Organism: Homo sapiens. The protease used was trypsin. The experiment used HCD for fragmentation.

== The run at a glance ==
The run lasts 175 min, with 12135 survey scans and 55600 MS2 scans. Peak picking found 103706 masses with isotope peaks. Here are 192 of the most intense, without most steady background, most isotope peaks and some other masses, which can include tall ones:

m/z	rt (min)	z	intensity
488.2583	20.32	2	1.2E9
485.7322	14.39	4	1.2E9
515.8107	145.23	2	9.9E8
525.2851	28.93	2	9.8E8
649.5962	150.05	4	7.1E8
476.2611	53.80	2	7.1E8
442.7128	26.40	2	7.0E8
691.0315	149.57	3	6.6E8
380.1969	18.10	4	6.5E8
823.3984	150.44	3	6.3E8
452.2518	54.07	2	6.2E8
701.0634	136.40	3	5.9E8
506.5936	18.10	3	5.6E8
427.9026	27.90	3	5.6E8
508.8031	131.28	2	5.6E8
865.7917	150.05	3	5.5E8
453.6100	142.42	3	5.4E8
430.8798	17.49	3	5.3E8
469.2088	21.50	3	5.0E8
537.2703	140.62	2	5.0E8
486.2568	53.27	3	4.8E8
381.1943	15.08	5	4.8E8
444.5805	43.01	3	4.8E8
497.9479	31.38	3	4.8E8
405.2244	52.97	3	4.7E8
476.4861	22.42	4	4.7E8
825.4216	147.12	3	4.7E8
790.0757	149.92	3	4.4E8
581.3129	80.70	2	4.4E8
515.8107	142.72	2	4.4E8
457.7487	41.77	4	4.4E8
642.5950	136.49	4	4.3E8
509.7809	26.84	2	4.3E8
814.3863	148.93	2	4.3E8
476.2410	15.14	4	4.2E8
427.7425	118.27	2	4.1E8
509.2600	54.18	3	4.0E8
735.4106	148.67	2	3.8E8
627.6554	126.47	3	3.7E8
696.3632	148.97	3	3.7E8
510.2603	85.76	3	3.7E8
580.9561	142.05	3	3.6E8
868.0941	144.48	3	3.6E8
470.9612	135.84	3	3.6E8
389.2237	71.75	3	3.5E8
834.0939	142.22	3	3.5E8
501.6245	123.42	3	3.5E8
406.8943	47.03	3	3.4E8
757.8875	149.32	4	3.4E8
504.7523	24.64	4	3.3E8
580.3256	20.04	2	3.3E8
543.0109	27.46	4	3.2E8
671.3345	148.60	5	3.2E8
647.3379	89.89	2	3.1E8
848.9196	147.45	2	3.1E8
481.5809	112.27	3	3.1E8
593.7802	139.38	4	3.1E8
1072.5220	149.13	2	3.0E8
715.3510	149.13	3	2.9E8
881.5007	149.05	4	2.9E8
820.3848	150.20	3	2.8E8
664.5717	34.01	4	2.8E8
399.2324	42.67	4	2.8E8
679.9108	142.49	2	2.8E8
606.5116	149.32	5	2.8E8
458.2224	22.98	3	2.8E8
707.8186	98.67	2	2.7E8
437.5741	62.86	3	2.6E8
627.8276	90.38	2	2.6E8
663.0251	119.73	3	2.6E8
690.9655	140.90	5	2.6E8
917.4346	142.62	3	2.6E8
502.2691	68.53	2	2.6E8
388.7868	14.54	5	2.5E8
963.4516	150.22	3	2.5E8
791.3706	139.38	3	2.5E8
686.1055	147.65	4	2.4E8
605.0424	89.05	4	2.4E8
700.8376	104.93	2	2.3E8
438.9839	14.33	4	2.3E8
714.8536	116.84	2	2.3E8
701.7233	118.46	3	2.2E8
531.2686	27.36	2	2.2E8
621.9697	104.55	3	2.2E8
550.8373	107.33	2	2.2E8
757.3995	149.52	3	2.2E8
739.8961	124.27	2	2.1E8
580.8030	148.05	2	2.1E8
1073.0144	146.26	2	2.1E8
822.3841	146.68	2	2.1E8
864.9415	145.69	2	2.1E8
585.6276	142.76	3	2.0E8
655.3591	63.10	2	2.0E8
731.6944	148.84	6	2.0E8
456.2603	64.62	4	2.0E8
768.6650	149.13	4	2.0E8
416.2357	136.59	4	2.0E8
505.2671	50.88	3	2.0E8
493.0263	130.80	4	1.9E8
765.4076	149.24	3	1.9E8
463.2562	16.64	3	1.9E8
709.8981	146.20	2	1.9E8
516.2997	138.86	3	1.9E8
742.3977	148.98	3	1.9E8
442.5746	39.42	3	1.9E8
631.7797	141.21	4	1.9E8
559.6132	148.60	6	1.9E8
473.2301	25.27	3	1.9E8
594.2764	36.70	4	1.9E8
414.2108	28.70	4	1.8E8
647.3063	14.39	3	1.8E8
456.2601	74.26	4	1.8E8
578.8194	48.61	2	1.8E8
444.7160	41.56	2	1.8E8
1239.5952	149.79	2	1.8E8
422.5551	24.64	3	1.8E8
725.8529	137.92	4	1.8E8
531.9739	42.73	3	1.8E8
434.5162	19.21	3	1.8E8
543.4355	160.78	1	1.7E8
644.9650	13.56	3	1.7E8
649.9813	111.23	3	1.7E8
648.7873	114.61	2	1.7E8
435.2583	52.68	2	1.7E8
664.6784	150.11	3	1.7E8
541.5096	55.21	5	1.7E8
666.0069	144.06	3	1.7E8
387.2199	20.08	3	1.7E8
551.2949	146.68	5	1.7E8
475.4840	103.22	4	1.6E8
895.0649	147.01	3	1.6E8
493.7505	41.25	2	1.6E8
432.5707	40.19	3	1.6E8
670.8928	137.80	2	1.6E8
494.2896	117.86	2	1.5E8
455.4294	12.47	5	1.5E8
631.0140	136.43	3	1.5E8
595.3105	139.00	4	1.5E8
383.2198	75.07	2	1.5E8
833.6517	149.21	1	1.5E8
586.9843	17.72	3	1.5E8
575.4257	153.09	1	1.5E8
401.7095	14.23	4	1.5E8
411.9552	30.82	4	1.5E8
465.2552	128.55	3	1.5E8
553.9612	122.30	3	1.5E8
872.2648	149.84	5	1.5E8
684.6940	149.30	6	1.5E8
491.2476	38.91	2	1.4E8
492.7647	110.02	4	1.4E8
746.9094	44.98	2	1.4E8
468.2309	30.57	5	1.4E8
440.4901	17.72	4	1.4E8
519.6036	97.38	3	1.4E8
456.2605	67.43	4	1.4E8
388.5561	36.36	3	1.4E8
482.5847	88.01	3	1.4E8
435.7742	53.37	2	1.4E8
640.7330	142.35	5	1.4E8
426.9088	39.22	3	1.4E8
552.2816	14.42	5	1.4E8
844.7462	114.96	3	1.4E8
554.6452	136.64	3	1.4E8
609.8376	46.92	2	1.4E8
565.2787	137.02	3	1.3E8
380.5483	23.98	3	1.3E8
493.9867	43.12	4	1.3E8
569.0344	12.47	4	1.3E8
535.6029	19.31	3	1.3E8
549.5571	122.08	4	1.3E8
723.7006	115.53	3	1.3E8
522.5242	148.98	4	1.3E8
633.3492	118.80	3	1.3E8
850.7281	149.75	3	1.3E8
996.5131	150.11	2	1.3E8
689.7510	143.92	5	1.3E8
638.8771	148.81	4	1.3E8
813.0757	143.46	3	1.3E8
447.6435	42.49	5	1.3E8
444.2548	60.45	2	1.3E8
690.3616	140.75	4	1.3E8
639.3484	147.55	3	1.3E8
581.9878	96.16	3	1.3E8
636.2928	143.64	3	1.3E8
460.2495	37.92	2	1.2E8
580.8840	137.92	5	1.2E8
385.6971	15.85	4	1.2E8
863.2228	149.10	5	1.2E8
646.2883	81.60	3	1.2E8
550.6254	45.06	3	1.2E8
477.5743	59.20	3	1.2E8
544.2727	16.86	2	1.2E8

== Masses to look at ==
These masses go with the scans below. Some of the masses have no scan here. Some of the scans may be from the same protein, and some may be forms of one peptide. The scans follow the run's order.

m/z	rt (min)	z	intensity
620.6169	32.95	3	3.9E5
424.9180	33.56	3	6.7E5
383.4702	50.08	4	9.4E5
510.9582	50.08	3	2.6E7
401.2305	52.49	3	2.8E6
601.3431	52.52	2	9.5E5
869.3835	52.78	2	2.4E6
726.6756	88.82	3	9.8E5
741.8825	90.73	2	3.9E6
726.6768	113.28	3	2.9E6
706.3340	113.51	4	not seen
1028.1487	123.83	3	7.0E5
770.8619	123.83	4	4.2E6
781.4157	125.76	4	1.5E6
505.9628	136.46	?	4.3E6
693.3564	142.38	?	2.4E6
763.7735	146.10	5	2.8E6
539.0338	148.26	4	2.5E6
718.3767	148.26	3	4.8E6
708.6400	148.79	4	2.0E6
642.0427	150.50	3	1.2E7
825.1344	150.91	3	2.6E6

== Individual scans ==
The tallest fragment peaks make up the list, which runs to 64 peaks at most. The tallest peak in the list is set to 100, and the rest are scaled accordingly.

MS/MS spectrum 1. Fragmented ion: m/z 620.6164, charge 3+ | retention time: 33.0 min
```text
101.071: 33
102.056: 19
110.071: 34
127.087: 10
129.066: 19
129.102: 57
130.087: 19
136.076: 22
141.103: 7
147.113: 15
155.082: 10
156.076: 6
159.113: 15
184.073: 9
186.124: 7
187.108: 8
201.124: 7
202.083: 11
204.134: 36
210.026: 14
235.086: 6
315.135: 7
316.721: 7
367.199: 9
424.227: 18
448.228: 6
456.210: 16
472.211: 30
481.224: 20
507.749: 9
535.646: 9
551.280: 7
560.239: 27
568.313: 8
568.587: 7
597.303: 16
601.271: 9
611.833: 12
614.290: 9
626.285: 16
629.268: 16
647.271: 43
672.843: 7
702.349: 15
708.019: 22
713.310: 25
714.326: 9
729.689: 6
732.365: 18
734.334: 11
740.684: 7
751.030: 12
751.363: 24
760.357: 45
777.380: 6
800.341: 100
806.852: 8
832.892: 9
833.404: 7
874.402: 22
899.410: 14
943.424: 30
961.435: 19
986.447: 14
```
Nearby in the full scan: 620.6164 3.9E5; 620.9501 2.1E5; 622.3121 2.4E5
Ion assignments: 147.113 is y1, 204.134 is y2, 367.199 is y3, 424.227 is y4, 626.285 is y6, 713.310 is y7, 800.341 is y8, 899.410 is y9, 986.447 is y10, 568.587 is y17^3+, 560.239 is b5, 647.271 is b6, 760.357 is b7, 874.402 is b8, 961.435 is b9, 481.224 is b9^2+, 129.102 is y1-H2O, 130.087 is y1-NH3, 186.124 is y2-H2O, 187.108 is y2-NH3, 629.268 is b6-H2O, 315.135 is b6-H2O^2+, 943.424 is b9-H2O, 472.211 is b9-H2O^2+, 732.365 is a7, 184.073 is internal SN-H2O, 201.124 is internal SL, 202.083 is internal SN, 136.076 is Imm-Y
Rank 1: RSSNDSLNSVSSSDGYGK (99%)

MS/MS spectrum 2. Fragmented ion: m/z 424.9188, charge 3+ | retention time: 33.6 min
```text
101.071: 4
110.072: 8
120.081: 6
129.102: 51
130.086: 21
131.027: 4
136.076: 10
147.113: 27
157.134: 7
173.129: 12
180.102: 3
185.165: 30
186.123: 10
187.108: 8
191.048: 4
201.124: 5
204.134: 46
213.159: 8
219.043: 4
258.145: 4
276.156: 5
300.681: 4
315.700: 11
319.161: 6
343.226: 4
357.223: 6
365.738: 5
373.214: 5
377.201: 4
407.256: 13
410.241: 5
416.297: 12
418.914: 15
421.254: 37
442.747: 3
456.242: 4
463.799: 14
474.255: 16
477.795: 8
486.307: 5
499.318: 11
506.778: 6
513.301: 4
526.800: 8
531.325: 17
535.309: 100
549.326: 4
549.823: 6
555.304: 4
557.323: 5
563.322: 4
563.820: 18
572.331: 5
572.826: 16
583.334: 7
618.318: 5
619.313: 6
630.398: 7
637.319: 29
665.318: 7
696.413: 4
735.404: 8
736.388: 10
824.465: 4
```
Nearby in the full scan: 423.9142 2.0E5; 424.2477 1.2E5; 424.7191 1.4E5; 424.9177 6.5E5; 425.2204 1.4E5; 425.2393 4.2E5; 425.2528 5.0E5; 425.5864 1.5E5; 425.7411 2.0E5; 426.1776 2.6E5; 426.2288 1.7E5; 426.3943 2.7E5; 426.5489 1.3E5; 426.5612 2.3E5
Ion assignments: 147.113 is y1, 204.134 is y2, 319.161 is y3, 300.681 is b5^2+, 357.223 is b6^2+, 421.254 is b7^2+, 477.795 is b8^2+, 535.309 is b9^2+, 563.820 is b10^2+, 129.102 is y1-H2O, 130.086 is y1-NH3, 186.123 is y2-H2O, 187.108 is y2-NH3, 583.334 is b5-NH3, 696.413 is b6-NH3, 824.465 is b7-NH3, 526.800 is b9-NH3^2+, 555.304 is b10-NH3^2+, 418.914 is precursor-H2O^3+, 173.129 is internal TV-CO, 201.124 is internal TV, 101.071 is Imm-Q
Rank 1: RRTVSLQIDGK (99%)
Probable co-eluting peptide: IVYPTEK (2+), giving 213.159 is b2, 276.156 is y2, 377.201 is y3, 474.255 is y4, 637.319 is y5, 736.388 is y6

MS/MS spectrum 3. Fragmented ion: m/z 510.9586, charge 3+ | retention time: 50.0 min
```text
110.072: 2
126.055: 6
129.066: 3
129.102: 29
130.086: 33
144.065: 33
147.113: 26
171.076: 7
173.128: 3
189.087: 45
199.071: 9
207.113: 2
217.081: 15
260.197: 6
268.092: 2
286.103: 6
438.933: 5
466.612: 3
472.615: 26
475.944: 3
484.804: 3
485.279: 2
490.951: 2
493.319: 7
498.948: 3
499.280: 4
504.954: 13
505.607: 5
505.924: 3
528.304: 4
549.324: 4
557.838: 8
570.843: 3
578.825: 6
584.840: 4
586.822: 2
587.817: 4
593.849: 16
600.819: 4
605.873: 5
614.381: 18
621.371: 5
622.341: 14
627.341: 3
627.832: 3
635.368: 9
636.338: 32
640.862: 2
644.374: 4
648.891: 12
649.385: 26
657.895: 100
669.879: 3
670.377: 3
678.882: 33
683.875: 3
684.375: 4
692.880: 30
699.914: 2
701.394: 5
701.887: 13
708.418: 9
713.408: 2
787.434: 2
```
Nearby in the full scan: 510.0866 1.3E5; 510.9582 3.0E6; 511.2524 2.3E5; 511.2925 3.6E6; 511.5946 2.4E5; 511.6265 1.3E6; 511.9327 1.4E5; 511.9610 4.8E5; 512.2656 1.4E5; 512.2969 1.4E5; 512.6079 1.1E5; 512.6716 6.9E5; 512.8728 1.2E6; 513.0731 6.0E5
Ion assignments: 147.113 is y1, 260.197 is y2, 493.319 is y8^2+, 557.838 is y9^2+, 614.381 is y10^2+, 657.895 is y11^2+, 438.933 is y11^3+, 708.418 is y12^2+, 472.615 is y12^3+, 217.081 is b2, 600.819 is b10^2+, 636.338 is b11^2+, 692.880 is b12^2+, 129.102 is y1-H2O, 130.086 is y1-NH3, 484.804 is y8-NH3^2+, 549.324 is y9-NH3^2+, 648.891 is y11-H2O^2+, 649.385 is y11-NH3^2+, 199.071 is b2-H2O, 286.103 is b3-H2O, 683.875 is b12-H2O^2+, 189.087 is a2, 504.954 is precursor-H2O^3+, 684.375 is b12-H2O^2+ isotope
Rank 1: DTSLETRRQLALK (99%)

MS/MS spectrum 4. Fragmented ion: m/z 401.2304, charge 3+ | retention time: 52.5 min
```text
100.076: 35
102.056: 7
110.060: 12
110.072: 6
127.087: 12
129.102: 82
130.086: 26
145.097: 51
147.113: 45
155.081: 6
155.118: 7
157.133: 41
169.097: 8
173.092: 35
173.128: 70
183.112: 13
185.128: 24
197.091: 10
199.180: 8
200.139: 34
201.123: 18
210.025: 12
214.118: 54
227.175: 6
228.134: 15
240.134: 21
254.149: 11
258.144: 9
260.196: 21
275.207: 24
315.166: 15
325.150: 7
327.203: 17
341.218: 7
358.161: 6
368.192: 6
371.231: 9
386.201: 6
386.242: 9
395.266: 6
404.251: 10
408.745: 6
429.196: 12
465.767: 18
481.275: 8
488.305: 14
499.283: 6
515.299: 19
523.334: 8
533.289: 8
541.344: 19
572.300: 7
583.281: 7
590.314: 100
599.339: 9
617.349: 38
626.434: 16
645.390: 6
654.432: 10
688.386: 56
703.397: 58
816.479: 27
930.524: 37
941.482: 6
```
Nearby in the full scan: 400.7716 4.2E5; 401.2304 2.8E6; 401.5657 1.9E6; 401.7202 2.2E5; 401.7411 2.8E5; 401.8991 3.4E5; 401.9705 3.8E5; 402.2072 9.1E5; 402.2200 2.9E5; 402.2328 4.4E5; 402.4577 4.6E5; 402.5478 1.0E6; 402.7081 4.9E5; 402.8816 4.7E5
Ion assignments: 147.113 is y1, 275.207 is y2, 404.251 is y3, 533.289 is y4, 590.314 is y5, 703.397 is y6, 816.479 is y7, 408.745 is y7^2+, 930.524 is y8, 465.767 is y8^2+, 515.299 is y9^2+, 173.092 is b2, 386.201 is b4, 499.283 is b5, 129.102 is y1-H2O, 130.086 is y1-NH3, 386.242 is y3-H2O, 258.144 is y4-H2O^2+, 572.300 is y5-H2O, 155.081 is b2-H2O, 254.149 is b3-H2O, 368.192 is b4-H2O, 481.275 is b5-H2O, 145.097 is a2, 173.128 is internal TV-CO, 183.112 is internal TV-H2O, 199.180 is internal LL-CO, 200.139 is internal NL-CO, 201.123 is internal TV, 214.118 is internal VN, 227.175 is internal LL, 228.134 is internal NL, 315.166 is internal TVN, 327.203 is internal VNL, 341.218 is internal NLL, 429.196 is internal LGEE, 102.056 is Imm-E
Rank 1: ATVNLLGEEKK (99%)

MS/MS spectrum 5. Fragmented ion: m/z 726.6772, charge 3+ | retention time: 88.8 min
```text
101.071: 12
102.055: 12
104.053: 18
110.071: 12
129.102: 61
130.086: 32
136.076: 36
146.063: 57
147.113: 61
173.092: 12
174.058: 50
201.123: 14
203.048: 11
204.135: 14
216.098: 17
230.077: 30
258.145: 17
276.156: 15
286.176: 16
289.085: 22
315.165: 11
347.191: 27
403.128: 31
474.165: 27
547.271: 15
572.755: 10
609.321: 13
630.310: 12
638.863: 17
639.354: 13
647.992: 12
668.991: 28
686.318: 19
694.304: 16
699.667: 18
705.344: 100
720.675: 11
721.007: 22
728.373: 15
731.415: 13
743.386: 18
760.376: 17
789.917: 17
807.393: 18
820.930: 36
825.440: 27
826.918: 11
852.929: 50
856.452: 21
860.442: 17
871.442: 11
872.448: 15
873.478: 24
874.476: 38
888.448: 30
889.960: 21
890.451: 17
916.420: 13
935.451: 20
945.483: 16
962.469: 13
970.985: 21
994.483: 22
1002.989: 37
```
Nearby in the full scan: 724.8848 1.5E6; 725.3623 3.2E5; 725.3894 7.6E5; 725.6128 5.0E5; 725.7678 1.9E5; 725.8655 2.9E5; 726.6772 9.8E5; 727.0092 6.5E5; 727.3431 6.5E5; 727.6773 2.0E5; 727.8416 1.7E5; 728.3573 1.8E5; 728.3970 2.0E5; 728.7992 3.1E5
Ion assignments: 147.113 is y1, 276.156 is y2, 347.191 is y3, 547.271 is y5, 694.304 is y6, 807.393 is y7, 935.451 is y8, 760.376 is y13^2+, 852.929 is y15^2+, 888.448 is y16^2+, 945.483 is y17^2+, 1002.989 is y18^2+, 668.991 is y18^3+, 174.058 is b1, 289.085 is b2, 403.128 is b3, 474.165 is b4, 572.755 is b10^2+, 686.318 is b12^2+, 916.420 is b16^2+, 129.102 is y1-H2O, 130.086 is y1-NH3, 258.145 is y2-H2O, 630.310 is y6-CH4SO, 728.373 is y13-CH4SO^2+, 820.930 is y15-CH4SO^2+, 856.452 is y16-CH4SO^2+, 970.985 is y18-CH4SO^2+, 994.483 is y18-NH3^2+, 146.063 is a1, 705.344 is precursor-CH4SO^3+, 720.675 is precursor-H2O^3+, 721.007 is precursor-NH3^3+, 230.077 is internal DN, 315.165 is internal GKE, 101.071 is Imm-Q, 102.055 is Imm-E, 104.053 is Imm-M
Rank 1: (ac)-MDNAGKEREAVQLM(ox)AEAEK (99%)

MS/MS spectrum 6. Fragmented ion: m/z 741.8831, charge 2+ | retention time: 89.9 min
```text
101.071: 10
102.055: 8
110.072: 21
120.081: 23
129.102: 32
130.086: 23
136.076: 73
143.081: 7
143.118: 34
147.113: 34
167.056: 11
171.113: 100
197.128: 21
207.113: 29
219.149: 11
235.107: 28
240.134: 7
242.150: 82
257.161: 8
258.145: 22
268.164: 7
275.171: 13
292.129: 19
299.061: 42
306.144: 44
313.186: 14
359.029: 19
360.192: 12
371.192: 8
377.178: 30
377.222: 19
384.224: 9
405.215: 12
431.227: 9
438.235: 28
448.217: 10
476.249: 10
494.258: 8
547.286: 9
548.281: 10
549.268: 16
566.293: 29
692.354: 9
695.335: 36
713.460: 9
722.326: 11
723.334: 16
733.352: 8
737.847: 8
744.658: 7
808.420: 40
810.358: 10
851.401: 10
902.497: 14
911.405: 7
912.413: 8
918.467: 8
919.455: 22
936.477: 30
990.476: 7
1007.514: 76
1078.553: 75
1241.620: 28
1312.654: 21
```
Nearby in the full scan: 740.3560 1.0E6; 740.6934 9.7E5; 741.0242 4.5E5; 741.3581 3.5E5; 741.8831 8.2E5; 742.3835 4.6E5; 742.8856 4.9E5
Ion assignments: 147.113 is y1, 275.171 is y2, 438.235 is y3, 566.293 is y4, 695.335 is y5, 808.420 is y6, 936.477 is y7, 1007.514 is y8, 1078.553 is y9, 1241.620 is y10, 1312.654 is y11, 692.354 is y12^2+, 171.113 is b2, 242.150 is b3, 405.215 is b4, 476.249 is b5, 547.286 is b6, 129.102 is y1-H2O, 130.086 is y1-NH3, 257.161 is y2-H2O, 258.145 is y2-NH3, 548.281 is y4-H2O, 549.268 is y4-NH3, 918.467 is y7-H2O, 919.455 is y7-NH3, 143.118 is a2, 143.081 is internal AA, 207.113 is internal AY-CO, 235.107 is internal AY, 292.129 is internal QY, 306.144 is internal AAY, 313.186 is internal AQL, 371.192 is internal QLE, 384.224 is internal AAQL, 101.071 is Imm-Q, 102.055 is Imm-E, 136.076 is Imm-Y
Rank 1: VAAYAAQLEQYQK (99%)

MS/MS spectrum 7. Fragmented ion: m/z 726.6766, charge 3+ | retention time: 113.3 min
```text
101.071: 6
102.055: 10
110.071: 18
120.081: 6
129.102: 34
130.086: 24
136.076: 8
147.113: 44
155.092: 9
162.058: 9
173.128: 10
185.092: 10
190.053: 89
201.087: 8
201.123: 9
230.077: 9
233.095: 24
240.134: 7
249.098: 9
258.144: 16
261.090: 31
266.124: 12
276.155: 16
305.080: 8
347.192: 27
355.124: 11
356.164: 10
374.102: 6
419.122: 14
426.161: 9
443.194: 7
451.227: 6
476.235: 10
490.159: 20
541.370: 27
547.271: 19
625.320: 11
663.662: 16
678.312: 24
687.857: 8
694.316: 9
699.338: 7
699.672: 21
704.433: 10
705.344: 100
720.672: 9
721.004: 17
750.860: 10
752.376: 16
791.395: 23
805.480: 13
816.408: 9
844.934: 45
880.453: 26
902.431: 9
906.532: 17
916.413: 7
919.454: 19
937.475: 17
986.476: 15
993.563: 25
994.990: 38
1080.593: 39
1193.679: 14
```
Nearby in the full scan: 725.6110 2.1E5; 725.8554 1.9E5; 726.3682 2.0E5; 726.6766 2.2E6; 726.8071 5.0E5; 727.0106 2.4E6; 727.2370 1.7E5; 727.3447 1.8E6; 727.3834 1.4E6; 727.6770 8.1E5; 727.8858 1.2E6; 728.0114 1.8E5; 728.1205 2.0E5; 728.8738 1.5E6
Same precursor as scan 5, but 24 min later. A modification may sit on another residue here, which would move the fragments between the two sites. Shared peaks include scan 5's b16^2+, y1, y2, y3 and y5.
Ion assignments: 147.113 is y1, 276.155 is y2, 347.192 is y3, 476.235 is y4, 547.271 is y5, 678.312 is y6, 791.395 is y7, 919.454 is y8, 687.857 is y12^2+, 752.376 is y13^2+, 844.934 is y15^2+, 880.453 is y16^2+, 937.475 is y17^2+, 625.320 is y17^3+, 994.990 is y18^2+, 663.662 is y18^3+, 190.053 is b1, 305.080 is b2, 419.122 is b3, 490.159 is b4, 694.316 is b12^2+, 750.860 is b13^2+, 916.413 is b16^2+, 129.102 is y1-H2O, 130.086 is y1-NH3, 258.144 is y2-H2O, 902.431 is y8-NH3, 451.227 is y8-H2O^2+, 986.476 is y18-NH3^2+, 355.124 is b3-CH4SO, 426.161 is b4-CH4SO, 162.058 is a1, 705.344 is precursor-CH4SO^3+, 720.672 is precursor-H2O^3+, 721.004 is precursor-NH3^3+, 201.087 is internal EA, 230.077 is internal DN, 101.071 is Imm-Q, 102.055 is Imm-E
Rank 1: (ac)-M(ox)DNAGKEREAVQLMAEAEK (99%)
Probable co-eluting peptide: EMLSSTTYPVVVK (2+), giving 261.090 is b2, 541.370 is y5, 704.433 is y6, 805.480 is y7, 906.532 is y8, 993.563 is y9, 1080.593 is y10, 1193.679 is y11

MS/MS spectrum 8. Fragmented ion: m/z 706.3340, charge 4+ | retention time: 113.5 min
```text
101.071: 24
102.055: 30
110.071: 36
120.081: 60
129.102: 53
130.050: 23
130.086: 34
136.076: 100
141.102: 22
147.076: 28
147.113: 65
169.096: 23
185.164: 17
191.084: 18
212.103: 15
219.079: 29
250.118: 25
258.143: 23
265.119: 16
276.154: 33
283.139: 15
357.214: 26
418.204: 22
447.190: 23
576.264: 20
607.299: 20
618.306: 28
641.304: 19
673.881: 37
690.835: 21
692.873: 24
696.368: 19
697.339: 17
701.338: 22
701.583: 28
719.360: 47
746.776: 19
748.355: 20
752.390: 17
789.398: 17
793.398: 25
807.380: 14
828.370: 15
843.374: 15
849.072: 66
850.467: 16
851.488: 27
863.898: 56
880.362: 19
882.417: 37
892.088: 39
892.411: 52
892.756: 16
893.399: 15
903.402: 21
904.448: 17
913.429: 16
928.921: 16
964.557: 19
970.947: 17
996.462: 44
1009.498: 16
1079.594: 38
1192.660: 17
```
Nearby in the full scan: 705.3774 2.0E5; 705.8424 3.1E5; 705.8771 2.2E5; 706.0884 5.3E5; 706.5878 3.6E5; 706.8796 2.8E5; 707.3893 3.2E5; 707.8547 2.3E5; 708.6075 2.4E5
Ion assignments: 147.113 is y1, 618.306 is y5, 719.360 is y6, 882.417 is y7, 996.462 is y8, 169.096 is b2, 283.139 is b3, 863.898 is b15^2+, 576.264 is b15^3+, 913.429 is b16^2+, 892.411 is b23^3+, 129.102 is y1-H2O, 130.086 is y1-NH3, 357.214 is y3-H2O, 701.338 is y6-H2O, 141.102 is a2, 701.583 is precursor-H2O^4+, 212.103 is internal PN, 265.119 is internal YT, 101.071 is Imm-Q, 102.055 is Imm-E, 110.071 is Imm-H, 120.081 is Imm-F, 136.076 is Imm-Y
Rank 1: APNYPTEGNHRVEFNVNYTQDLDK via the M+1 peak (90%)

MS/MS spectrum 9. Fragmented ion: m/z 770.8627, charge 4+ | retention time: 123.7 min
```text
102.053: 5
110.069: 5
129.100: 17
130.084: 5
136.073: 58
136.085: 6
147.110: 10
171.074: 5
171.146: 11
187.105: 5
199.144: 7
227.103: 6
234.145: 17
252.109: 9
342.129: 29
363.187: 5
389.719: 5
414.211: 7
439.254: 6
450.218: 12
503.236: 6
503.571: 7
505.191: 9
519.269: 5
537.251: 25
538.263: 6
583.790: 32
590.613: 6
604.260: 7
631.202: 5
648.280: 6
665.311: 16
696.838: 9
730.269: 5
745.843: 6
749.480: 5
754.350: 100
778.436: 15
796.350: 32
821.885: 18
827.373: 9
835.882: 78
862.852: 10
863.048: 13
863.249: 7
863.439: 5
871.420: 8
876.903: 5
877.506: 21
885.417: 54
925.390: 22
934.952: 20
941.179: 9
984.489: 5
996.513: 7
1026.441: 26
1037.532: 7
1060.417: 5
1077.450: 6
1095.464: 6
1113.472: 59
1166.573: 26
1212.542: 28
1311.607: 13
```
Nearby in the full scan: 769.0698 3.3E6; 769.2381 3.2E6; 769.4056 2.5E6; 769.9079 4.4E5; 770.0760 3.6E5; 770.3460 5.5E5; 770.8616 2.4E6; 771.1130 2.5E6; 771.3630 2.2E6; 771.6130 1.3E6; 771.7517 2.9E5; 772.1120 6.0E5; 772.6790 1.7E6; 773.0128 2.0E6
Ion assignments: 147.110 is y1, 234.145 is y2, 363.187 is y3, 450.218 is y4, 537.251 is y5, 665.311 is y6, 796.350 is y7, 925.390 is y8, 1026.441 is y9, 1113.472 is y10, 1212.542 is y11, 1311.607 is y12, 252.109 is b2, 778.436 is b7, 389.719 is b7^2+, 877.506 is b8, 439.254 is b8^2+, 1037.532 is b9, 519.269 is b9^2+, 1166.573 is b10, 583.790 is b10^2+, 696.838 is b12^2+, 754.350 is b13^2+, 503.236 is b13^3+, 835.882 is b14^2+, 885.417 is b15^2+, 590.613 is b15^3+, 934.952 is b16^2+, 984.489 is b17^2+, 130.084 is y1-NH3, 648.280 is y6-NH3, 1095.464 is y10-H2O, 745.843 is b13-NH3^2+, 827.373 is b14-NH3^2+, 876.903 is b15-NH3^2+, 199.144 is internal VV, 227.103 is internal EP, 342.129 is internal PED, 505.191 is internal PEDY, 604.260 is internal PEDYV, 110.069 is Imm-H, 136.073 is Imm-Y, 503.571 is b13^3+ isotope
Rank 1: NHARVTVVC(cam)EPEDYVVVSTEMQSSESK (99%)

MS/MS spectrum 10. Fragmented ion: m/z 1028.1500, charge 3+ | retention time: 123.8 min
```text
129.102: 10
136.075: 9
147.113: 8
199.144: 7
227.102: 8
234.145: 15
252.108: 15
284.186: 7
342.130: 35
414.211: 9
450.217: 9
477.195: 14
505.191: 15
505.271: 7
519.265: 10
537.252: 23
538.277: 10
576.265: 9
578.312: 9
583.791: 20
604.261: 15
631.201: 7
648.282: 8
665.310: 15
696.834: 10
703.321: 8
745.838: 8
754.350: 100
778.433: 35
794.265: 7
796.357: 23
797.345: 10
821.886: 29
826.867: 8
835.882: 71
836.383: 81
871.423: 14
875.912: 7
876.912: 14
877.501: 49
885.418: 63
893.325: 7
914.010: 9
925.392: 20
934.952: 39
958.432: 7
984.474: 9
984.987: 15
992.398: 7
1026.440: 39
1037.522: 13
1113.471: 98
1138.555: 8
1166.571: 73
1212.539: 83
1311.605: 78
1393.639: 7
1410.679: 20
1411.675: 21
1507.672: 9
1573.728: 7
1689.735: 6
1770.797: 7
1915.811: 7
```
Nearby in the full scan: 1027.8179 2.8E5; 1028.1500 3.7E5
Ion assignments: 147.113 is y1, 234.145 is y2, 450.217 is y4, 537.252 is y5, 665.310 is y6, 796.357 is y7, 925.392 is y8, 1026.440 is y9, 1113.471 is y10, 1212.539 is y11, 1311.605 is y12, 1410.679 is y13, 1573.728 is y14, 252.108 is b2, 578.312 is b5, 778.433 is b7, 877.501 is b8, 1037.522 is b9, 519.265 is b9^2+, 1166.571 is b10, 583.791 is b10^2+, 696.834 is b12^2+, 754.350 is b13^2+, 835.882 is b14^2+, 885.418 is b15^2+, 934.952 is b16^2+, 984.474 is b17^2+, 129.102 is y1-H2O, 648.282 is y6-NH3, 1393.639 is y13-NH3, 836.383 is y15-NH3^2+, 745.838 is b13-NH3^2+, 826.867 is b14-H2O^2+, 876.912 is b15-NH3^2+, 199.144 is internal VV, 227.102 is internal EP, 342.130 is internal PED, 505.191 is internal PEDY, 604.261 is internal PEDYV, 136.075 is Imm-Y, 1411.675 is y13 isotope
Rank 1: NHARVTVVC(cam)EPEDYVVVSTEMQSSESK via the M+2 peak (99%)

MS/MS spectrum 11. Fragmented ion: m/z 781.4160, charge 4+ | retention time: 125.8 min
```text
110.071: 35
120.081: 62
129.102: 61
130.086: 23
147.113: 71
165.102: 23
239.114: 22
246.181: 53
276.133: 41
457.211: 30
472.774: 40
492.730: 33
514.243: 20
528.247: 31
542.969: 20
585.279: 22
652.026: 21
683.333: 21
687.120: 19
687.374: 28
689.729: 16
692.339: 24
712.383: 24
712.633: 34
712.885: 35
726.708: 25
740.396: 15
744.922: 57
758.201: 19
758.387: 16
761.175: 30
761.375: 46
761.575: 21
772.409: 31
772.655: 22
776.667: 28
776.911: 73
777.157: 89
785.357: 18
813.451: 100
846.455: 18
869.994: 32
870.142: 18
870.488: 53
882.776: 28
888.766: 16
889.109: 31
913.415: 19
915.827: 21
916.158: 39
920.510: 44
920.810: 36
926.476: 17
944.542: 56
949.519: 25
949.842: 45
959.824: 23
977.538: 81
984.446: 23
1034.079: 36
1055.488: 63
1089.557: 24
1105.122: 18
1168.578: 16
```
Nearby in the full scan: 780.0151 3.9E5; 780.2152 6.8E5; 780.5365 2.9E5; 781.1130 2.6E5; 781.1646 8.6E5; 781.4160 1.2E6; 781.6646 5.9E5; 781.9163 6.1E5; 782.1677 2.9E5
Ion assignments: 147.113 is y1, 246.181 is y2, 944.542 is y10, 472.774 is y10^2+, 744.922 is y15^2+, 813.451 is y16^2+, 869.994 is y17^2+, 920.510 is y18^2+, 977.538 is y19^2+, 652.026 is y19^3+, 1034.079 is y20^2+, 689.729 is y20^3+, 1105.122 is y22^2+, 846.455 is y25^3+, 870.142 is y26^3+, 915.827 is y27^3+, 687.120 is y27^4+, 949.519 is y28^3+, 712.383 is y28^4+, 276.133 is b2, 514.243 is b4, 585.279 is b5, 785.357 is b7, 913.415 is b8, 457.211 is b8^2+, 984.446 is b9, 492.730 is b9^2+, 1055.488 is b10, 528.247 is b10^2+, 1168.578 is b11, 692.339 is b13^2+, 1089.557 is b20^2+, 726.708 is b20^3+, 888.766 is b26^3+, 926.476 is b27^3+, 129.102 is y1-H2O, 130.086 is y1-NH3, 683.333 is b13-H2O^2+, 776.667 is precursor-H2O^4+, 776.911 is precursor-NH3^4+, 239.114 is internal TH, 110.071 is Imm-H, 120.081 is Imm-F, 687.374 is y27^4+ isotope, 712.633 is y28^4+ isotope, 712.885 is y28^4+ 2nd isotope, 777.157 is precursor-NH3^4+ isotope, 870.488 is y17^2+ isotope, 889.109 is b26^3+ isotope, 916.158 is y27^3+ isotope
Rank 1: FQTHAEAQAAINTLHSSRTLPGASSSLVVK via the M+1 peak (99%)

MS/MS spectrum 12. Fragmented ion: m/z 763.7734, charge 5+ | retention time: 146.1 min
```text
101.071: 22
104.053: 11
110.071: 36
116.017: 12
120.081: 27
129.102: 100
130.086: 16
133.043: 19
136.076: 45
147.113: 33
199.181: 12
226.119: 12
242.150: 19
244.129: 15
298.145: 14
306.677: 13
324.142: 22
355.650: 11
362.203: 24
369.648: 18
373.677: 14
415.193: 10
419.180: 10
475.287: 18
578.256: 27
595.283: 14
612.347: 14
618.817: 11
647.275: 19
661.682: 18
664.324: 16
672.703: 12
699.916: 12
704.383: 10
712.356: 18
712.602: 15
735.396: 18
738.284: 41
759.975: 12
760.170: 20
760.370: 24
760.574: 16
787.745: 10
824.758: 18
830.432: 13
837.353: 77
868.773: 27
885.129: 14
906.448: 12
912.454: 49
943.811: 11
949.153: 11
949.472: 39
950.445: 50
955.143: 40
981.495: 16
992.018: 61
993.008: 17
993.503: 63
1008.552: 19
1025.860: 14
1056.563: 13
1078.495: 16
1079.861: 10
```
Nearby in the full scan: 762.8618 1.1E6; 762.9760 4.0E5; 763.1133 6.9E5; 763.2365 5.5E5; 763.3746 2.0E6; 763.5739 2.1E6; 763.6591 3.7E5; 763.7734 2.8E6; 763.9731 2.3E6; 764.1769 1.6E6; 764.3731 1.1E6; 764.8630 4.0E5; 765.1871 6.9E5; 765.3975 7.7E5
Ion assignments: 147.113 is y1, 362.203 is y3, 475.287 is y4, 612.347 is y5, 306.677 is y5^2+, 699.916 is y12^2+, 992.018 is y17^2+, 661.682 is y17^3+, 704.383 is y18^3+, 787.745 is y20^3+, 830.432 is y21^3+, 868.773 is y22^3+, 912.454 is y23^3+, 955.143 is y24^3+, 1025.860 is y26^3+, 244.129 is b2, 415.193 is b4, 578.256 is b5, 738.284 is b6, 369.648 is b6^2+, 837.353 is b7, 419.180 is b7^2+, 950.445 is b8, 1078.495 is b9, 129.102 is y1-H2O, 130.086 is y1-NH3, 226.119 is b2-H2O, 759.975 is precursor-NH3^5+, 242.150 is internal LQ, 101.071 is Imm-Q, 104.053 is Imm-M, 110.071 is Imm-H, 120.081 is Imm-F, 133.043 is Imm-C(cam), 136.076 is Imm-Y, 760.170 is precursor-NH3^5+ isotope, 760.370 is precursor-NH3^5+ 2nd isotope, 760.574 is precursor-NH3^5+ 3rd isotope
Rank 1: KN(deam)GNYC(cam)VLQMDQSYKPDENEVRTLFGLHLSQK via the M+2 peak (80%) or KNGN(deam)YC(cam)VLQMDQSYKPDENEVRTLFGLHLSQK via the M+2 peak (5%)

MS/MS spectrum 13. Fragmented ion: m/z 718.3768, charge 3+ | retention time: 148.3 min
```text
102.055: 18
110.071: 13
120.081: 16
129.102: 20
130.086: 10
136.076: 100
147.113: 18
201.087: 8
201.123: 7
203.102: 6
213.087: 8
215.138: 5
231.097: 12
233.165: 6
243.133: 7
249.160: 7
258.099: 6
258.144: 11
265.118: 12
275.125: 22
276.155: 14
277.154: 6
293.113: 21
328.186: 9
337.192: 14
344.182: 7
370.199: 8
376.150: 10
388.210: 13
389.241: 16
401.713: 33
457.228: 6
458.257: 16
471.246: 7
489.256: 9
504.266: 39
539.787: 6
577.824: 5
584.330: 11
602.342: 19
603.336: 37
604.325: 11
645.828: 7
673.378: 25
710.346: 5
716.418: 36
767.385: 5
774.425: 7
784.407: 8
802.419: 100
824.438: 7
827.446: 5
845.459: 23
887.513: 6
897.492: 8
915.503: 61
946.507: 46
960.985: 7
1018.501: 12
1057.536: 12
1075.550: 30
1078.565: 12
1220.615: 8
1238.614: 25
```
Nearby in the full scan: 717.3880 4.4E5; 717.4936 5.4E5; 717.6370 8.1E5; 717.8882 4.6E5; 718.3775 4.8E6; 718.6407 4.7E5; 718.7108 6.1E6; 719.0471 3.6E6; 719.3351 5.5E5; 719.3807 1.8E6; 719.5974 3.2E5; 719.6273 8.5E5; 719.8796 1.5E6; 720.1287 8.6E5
Ion assignments: 147.113 is y1, 276.155 is y2, 389.241 is y3, 504.266 is y4, 603.336 is y5, 716.418 is y6, 845.459 is y7, 946.507 is y8, 1075.550 is y9, 1238.614 is y10, 275.125 is b2, 388.210 is b3, 489.256 is b4, 602.342 is b5, 673.378 is b6, 337.192 is b6^2+, 802.419 is b7, 401.713 is b7^2+, 915.503 is b8, 458.257 is b8^2+, 1078.565 is b9, 539.787 is b9^2+, 129.102 is y1-H2O, 130.086 is y1-NH3, 258.144 is y2-H2O, 827.446 is y7-H2O, 1057.536 is y9-H2O, 767.385 is y13-H2O^2+, 370.199 is b3-H2O, 471.246 is b4-H2O, 584.330 is b5-H2O, 328.186 is b6-H2O^2+, 784.407 is b7-H2O, 897.492 is b8-H2O, 645.828 is b11-H2O^2+, 710.346 is b12-H2O^2+, 774.425 is a7, 887.513 is a8, 201.087 is internal AE, 203.102 is internal ET-CO, 213.087 is internal ET-H2O, 215.138 is internal IT, 231.097 is internal ET, 243.133 is internal EI, 249.160 is internal IY-CO, 265.118 is internal YE-CO, 277.154 is internal IY, 293.113 is internal YE, 344.182 is internal TEL, 457.228 is internal ELVD, 102.055 is Imm-E, 110.071 is Imm-H, 136.076 is Imm-Y
Rank 1: HHITIAEIYETELVDIEK (99%)

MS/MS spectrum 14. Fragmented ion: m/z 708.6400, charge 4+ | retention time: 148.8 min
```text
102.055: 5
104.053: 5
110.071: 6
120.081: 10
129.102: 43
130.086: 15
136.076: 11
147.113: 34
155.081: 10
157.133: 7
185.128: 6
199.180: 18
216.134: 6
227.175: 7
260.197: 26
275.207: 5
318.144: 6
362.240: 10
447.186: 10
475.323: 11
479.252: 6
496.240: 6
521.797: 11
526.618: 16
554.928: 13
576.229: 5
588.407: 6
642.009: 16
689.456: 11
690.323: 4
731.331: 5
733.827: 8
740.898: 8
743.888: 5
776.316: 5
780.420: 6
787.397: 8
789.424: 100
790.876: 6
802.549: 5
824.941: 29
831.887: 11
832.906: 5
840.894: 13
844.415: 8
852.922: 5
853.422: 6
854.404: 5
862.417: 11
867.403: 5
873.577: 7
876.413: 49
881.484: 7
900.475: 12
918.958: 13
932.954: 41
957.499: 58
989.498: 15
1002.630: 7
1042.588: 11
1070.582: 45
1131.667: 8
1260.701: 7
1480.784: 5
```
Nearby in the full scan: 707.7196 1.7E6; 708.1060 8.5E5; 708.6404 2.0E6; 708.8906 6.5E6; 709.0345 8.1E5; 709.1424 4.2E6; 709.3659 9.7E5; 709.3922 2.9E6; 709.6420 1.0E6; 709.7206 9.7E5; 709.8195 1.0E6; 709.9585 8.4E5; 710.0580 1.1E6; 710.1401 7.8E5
Ion assignments: 147.113 is y1, 275.207 is y2, 362.240 is y3, 475.323 is y4, 588.407 is y5, 689.456 is y6, 873.577 is y8, 1131.667 is y10, 1260.701 is y11, 1480.784 is y13, 740.898 is y13^2+, 789.424 is y14^2+, 526.618 is y14^3+, 824.941 is y15^2+, 881.484 is y16^2+, 227.175 is b2, 900.475 is b8, 957.499 is b9, 479.252 is b9^2+, 1070.582 is b10, 129.102 is y1-H2O, 130.086 is y1-NH3, 780.420 is y14-H2O^2+, 199.180 is a2, 1042.588 is a10, 155.081 is internal PG, 157.133 is internal IA-CO, 185.128 is internal IA, 216.134 is internal SK, 318.144 is internal PGY, 447.186 is internal PGYE, 576.229 is internal PGYEE, 102.055 is Imm-E, 136.076 is Imm-Y
Rank 1: IISREVSDGIIAPGYEEEALTILSKK (99%)

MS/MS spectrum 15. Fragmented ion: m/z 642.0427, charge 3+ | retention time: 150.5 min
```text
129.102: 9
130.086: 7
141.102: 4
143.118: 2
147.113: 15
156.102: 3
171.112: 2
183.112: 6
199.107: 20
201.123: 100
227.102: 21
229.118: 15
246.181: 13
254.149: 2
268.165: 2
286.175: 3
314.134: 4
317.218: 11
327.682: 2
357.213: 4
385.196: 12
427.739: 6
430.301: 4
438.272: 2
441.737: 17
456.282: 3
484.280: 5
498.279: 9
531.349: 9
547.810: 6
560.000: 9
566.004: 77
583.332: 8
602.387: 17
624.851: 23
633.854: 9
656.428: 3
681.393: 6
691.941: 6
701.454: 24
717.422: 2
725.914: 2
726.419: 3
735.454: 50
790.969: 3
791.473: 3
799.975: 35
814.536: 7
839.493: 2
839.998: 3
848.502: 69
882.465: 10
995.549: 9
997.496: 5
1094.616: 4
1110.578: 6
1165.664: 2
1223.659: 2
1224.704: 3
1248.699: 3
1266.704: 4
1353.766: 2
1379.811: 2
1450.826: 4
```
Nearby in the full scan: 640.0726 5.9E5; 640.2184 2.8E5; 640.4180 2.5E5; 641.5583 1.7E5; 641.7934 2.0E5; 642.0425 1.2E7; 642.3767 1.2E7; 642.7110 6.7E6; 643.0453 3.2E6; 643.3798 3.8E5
Ion assignments: 147.113 is y1, 246.181 is y2, 317.218 is y3, 430.301 is y4, 531.349 is y5, 602.387 is y6, 701.454 is y7, 814.536 is y8, 691.941 is y13^2+, 735.454 is y14^2+, 799.975 is y15^2+, 848.502 is y16^2+, 566.004 is y16^3+, 229.118 is b2, 882.465 is b8, 441.737 is b8^2+, 997.496 is b9, 1110.578 is b10, 1223.659 is b11, 129.102 is y1-H2O, 130.086 is y1-NH3, 790.969 is y15-H2O^2+, 839.493 is y16-H2O^2+, 201.123 is a2, 143.118 is internal VA-CO, 171.112 is internal VA, 199.107 is internal PE-CO, 227.102 is internal PE, 268.165 is internal ATI-H2O, 286.175 is internal ATI, 314.134 is internal PES, 357.213 is internal ATIA, 791.473 is y15-H2O^2+ isotope, 839.998 is y16-H2O^2+ isotope
Rank 1: DLPESALRDLIVATIAVK (99%)

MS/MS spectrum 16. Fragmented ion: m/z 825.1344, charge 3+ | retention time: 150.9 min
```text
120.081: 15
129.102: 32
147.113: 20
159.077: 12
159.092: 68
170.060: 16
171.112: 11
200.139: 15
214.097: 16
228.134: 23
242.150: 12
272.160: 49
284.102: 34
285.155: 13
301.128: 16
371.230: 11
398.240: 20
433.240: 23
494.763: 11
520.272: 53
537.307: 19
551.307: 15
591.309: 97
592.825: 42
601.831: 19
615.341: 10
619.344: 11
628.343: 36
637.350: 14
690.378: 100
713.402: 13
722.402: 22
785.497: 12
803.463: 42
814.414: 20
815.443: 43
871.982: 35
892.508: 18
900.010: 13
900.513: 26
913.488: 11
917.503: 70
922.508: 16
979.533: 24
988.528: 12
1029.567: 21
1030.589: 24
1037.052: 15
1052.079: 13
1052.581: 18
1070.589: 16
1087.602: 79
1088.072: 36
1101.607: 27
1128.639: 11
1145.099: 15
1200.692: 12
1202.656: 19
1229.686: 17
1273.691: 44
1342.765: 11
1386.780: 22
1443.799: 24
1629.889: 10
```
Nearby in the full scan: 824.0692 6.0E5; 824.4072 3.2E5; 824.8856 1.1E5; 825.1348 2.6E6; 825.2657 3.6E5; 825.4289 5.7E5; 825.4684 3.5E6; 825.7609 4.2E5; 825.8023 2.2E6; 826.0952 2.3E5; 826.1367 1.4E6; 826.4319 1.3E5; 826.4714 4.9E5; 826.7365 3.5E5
Ion assignments: 147.113 is y1, 433.240 is y5, 520.272 is y6, 591.309 is y7, 690.378 is y8, 803.463 is y9, 917.503 is y10, 1030.589 is y11, 1087.602 is y12, 1200.692 is y13, 1052.079 is y21^2+, 159.077 is b2, 272.160 is b3, 371.230 is b4, 988.528 is b9, 494.763 is b9^2+, 1101.607 is b10, 551.307 is b10^2+, 1202.656 is b11, 601.831 is b11^2+, 1273.691 is b12, 637.350 is b12^2+, 1386.780 is b13, 1443.799 is b14, 722.402 is b14^2+, 892.508 is b17^2+, 129.102 is y1-H2O, 200.139 is y2-H2O, 1070.589 is y12-NH3, 592.825 is b11-H2O^2+, 628.343 is b12-H2O^2+, 713.402 is b14-H2O^2+, 171.112 is internal GL, 228.134 is internal NL, 242.150 is internal ALG, 285.155 is internal GLN, 398.240 is internal LGLN, 120.081 is Imm-F, 1052.581 is y21^2+ isotope
Rank 1: TGLVEFARNLTALGLNLVASGGTAK (99%)
Probable co-eluting peptide: WNTDNTLGTEITVEDQLARGLK (3+), giving 301.128 is b2, 785.497 is y7, 1029.567 is y9, 1128.639 is y10, 1229.686 is y11, 1342.765 is y12, 1629.889 is y15

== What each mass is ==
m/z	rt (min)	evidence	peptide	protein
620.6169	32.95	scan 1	RSSNDSLNSVSSSDGYGK	APC
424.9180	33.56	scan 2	RRTVSLQIDGK	DIRAS2
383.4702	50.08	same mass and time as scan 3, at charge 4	DTSLETRRQLALK	ATIC
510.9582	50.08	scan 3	DTSLETRRQLALK	ATIC
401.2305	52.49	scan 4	ATVNLLGEEKK	REEP5
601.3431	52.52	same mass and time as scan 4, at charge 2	ATVNLLGEEKK	REEP5
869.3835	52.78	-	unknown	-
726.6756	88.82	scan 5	(ac)-MDNAGKEREAVQLM(ox)AEAEK	NAPB
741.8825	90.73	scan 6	VAAYAAQLEQYQK	NAPB
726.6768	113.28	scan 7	(ac)-M(ox)DNAGKEREAVQLMAEAEK	NAPB
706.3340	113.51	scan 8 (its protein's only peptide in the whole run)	APNYPTEGNHRVEFNVNYTQDLDK via the M+1 peak	NIF3L1 (rests on one peptide)
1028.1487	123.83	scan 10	NHARVTVVC(cam)EPEDYVVVSTEMQSSESK via the M+2 peak	ATIC
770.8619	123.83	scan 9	NHARVTVVC(cam)EPEDYVVVSTEMQSSESK	ATIC
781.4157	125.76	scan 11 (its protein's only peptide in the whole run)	FQTHAEAQAAINTLHSSRTLPGASSSLVVK via the M+1 peak	CELF3 (rests on one peptide)
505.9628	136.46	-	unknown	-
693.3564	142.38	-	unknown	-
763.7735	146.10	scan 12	KN(deam)GNYC(cam)VLQMDQSYKPDENEVRTLFGLHLSQK via the M+2 peak (uncertain)	ATIC
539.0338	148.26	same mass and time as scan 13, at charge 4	HHITIAEIYETELVDIEK	NAPB
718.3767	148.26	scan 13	HHITIAEIYETELVDIEK	NAPB
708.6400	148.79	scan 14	IISREVSDGIIAPGYEEEALTILSKK	ATIC
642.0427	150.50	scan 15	DLPESALRDLIVATIAVK	ATIC
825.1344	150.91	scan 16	TGLVEFARNLTALGLNLVASGGTAK	ATIC

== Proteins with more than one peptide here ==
- Scans 3, 9, 10, 12, 14, 15 and 16: 6 peptides of Bifunctional purine biosynthesis protein ATIC (ATIC, P31939). These scans cover residues 15-39, 138-177, 332-389 and 409-426 of its 592 residues.
- Scans 5, 6, 7 and 13: 3 peptides of Beta-soluble NSF attachment protein (NAPB, Q9H115). These scans cover residues 1-19, 123-140 and 168-180 of its 298 residues.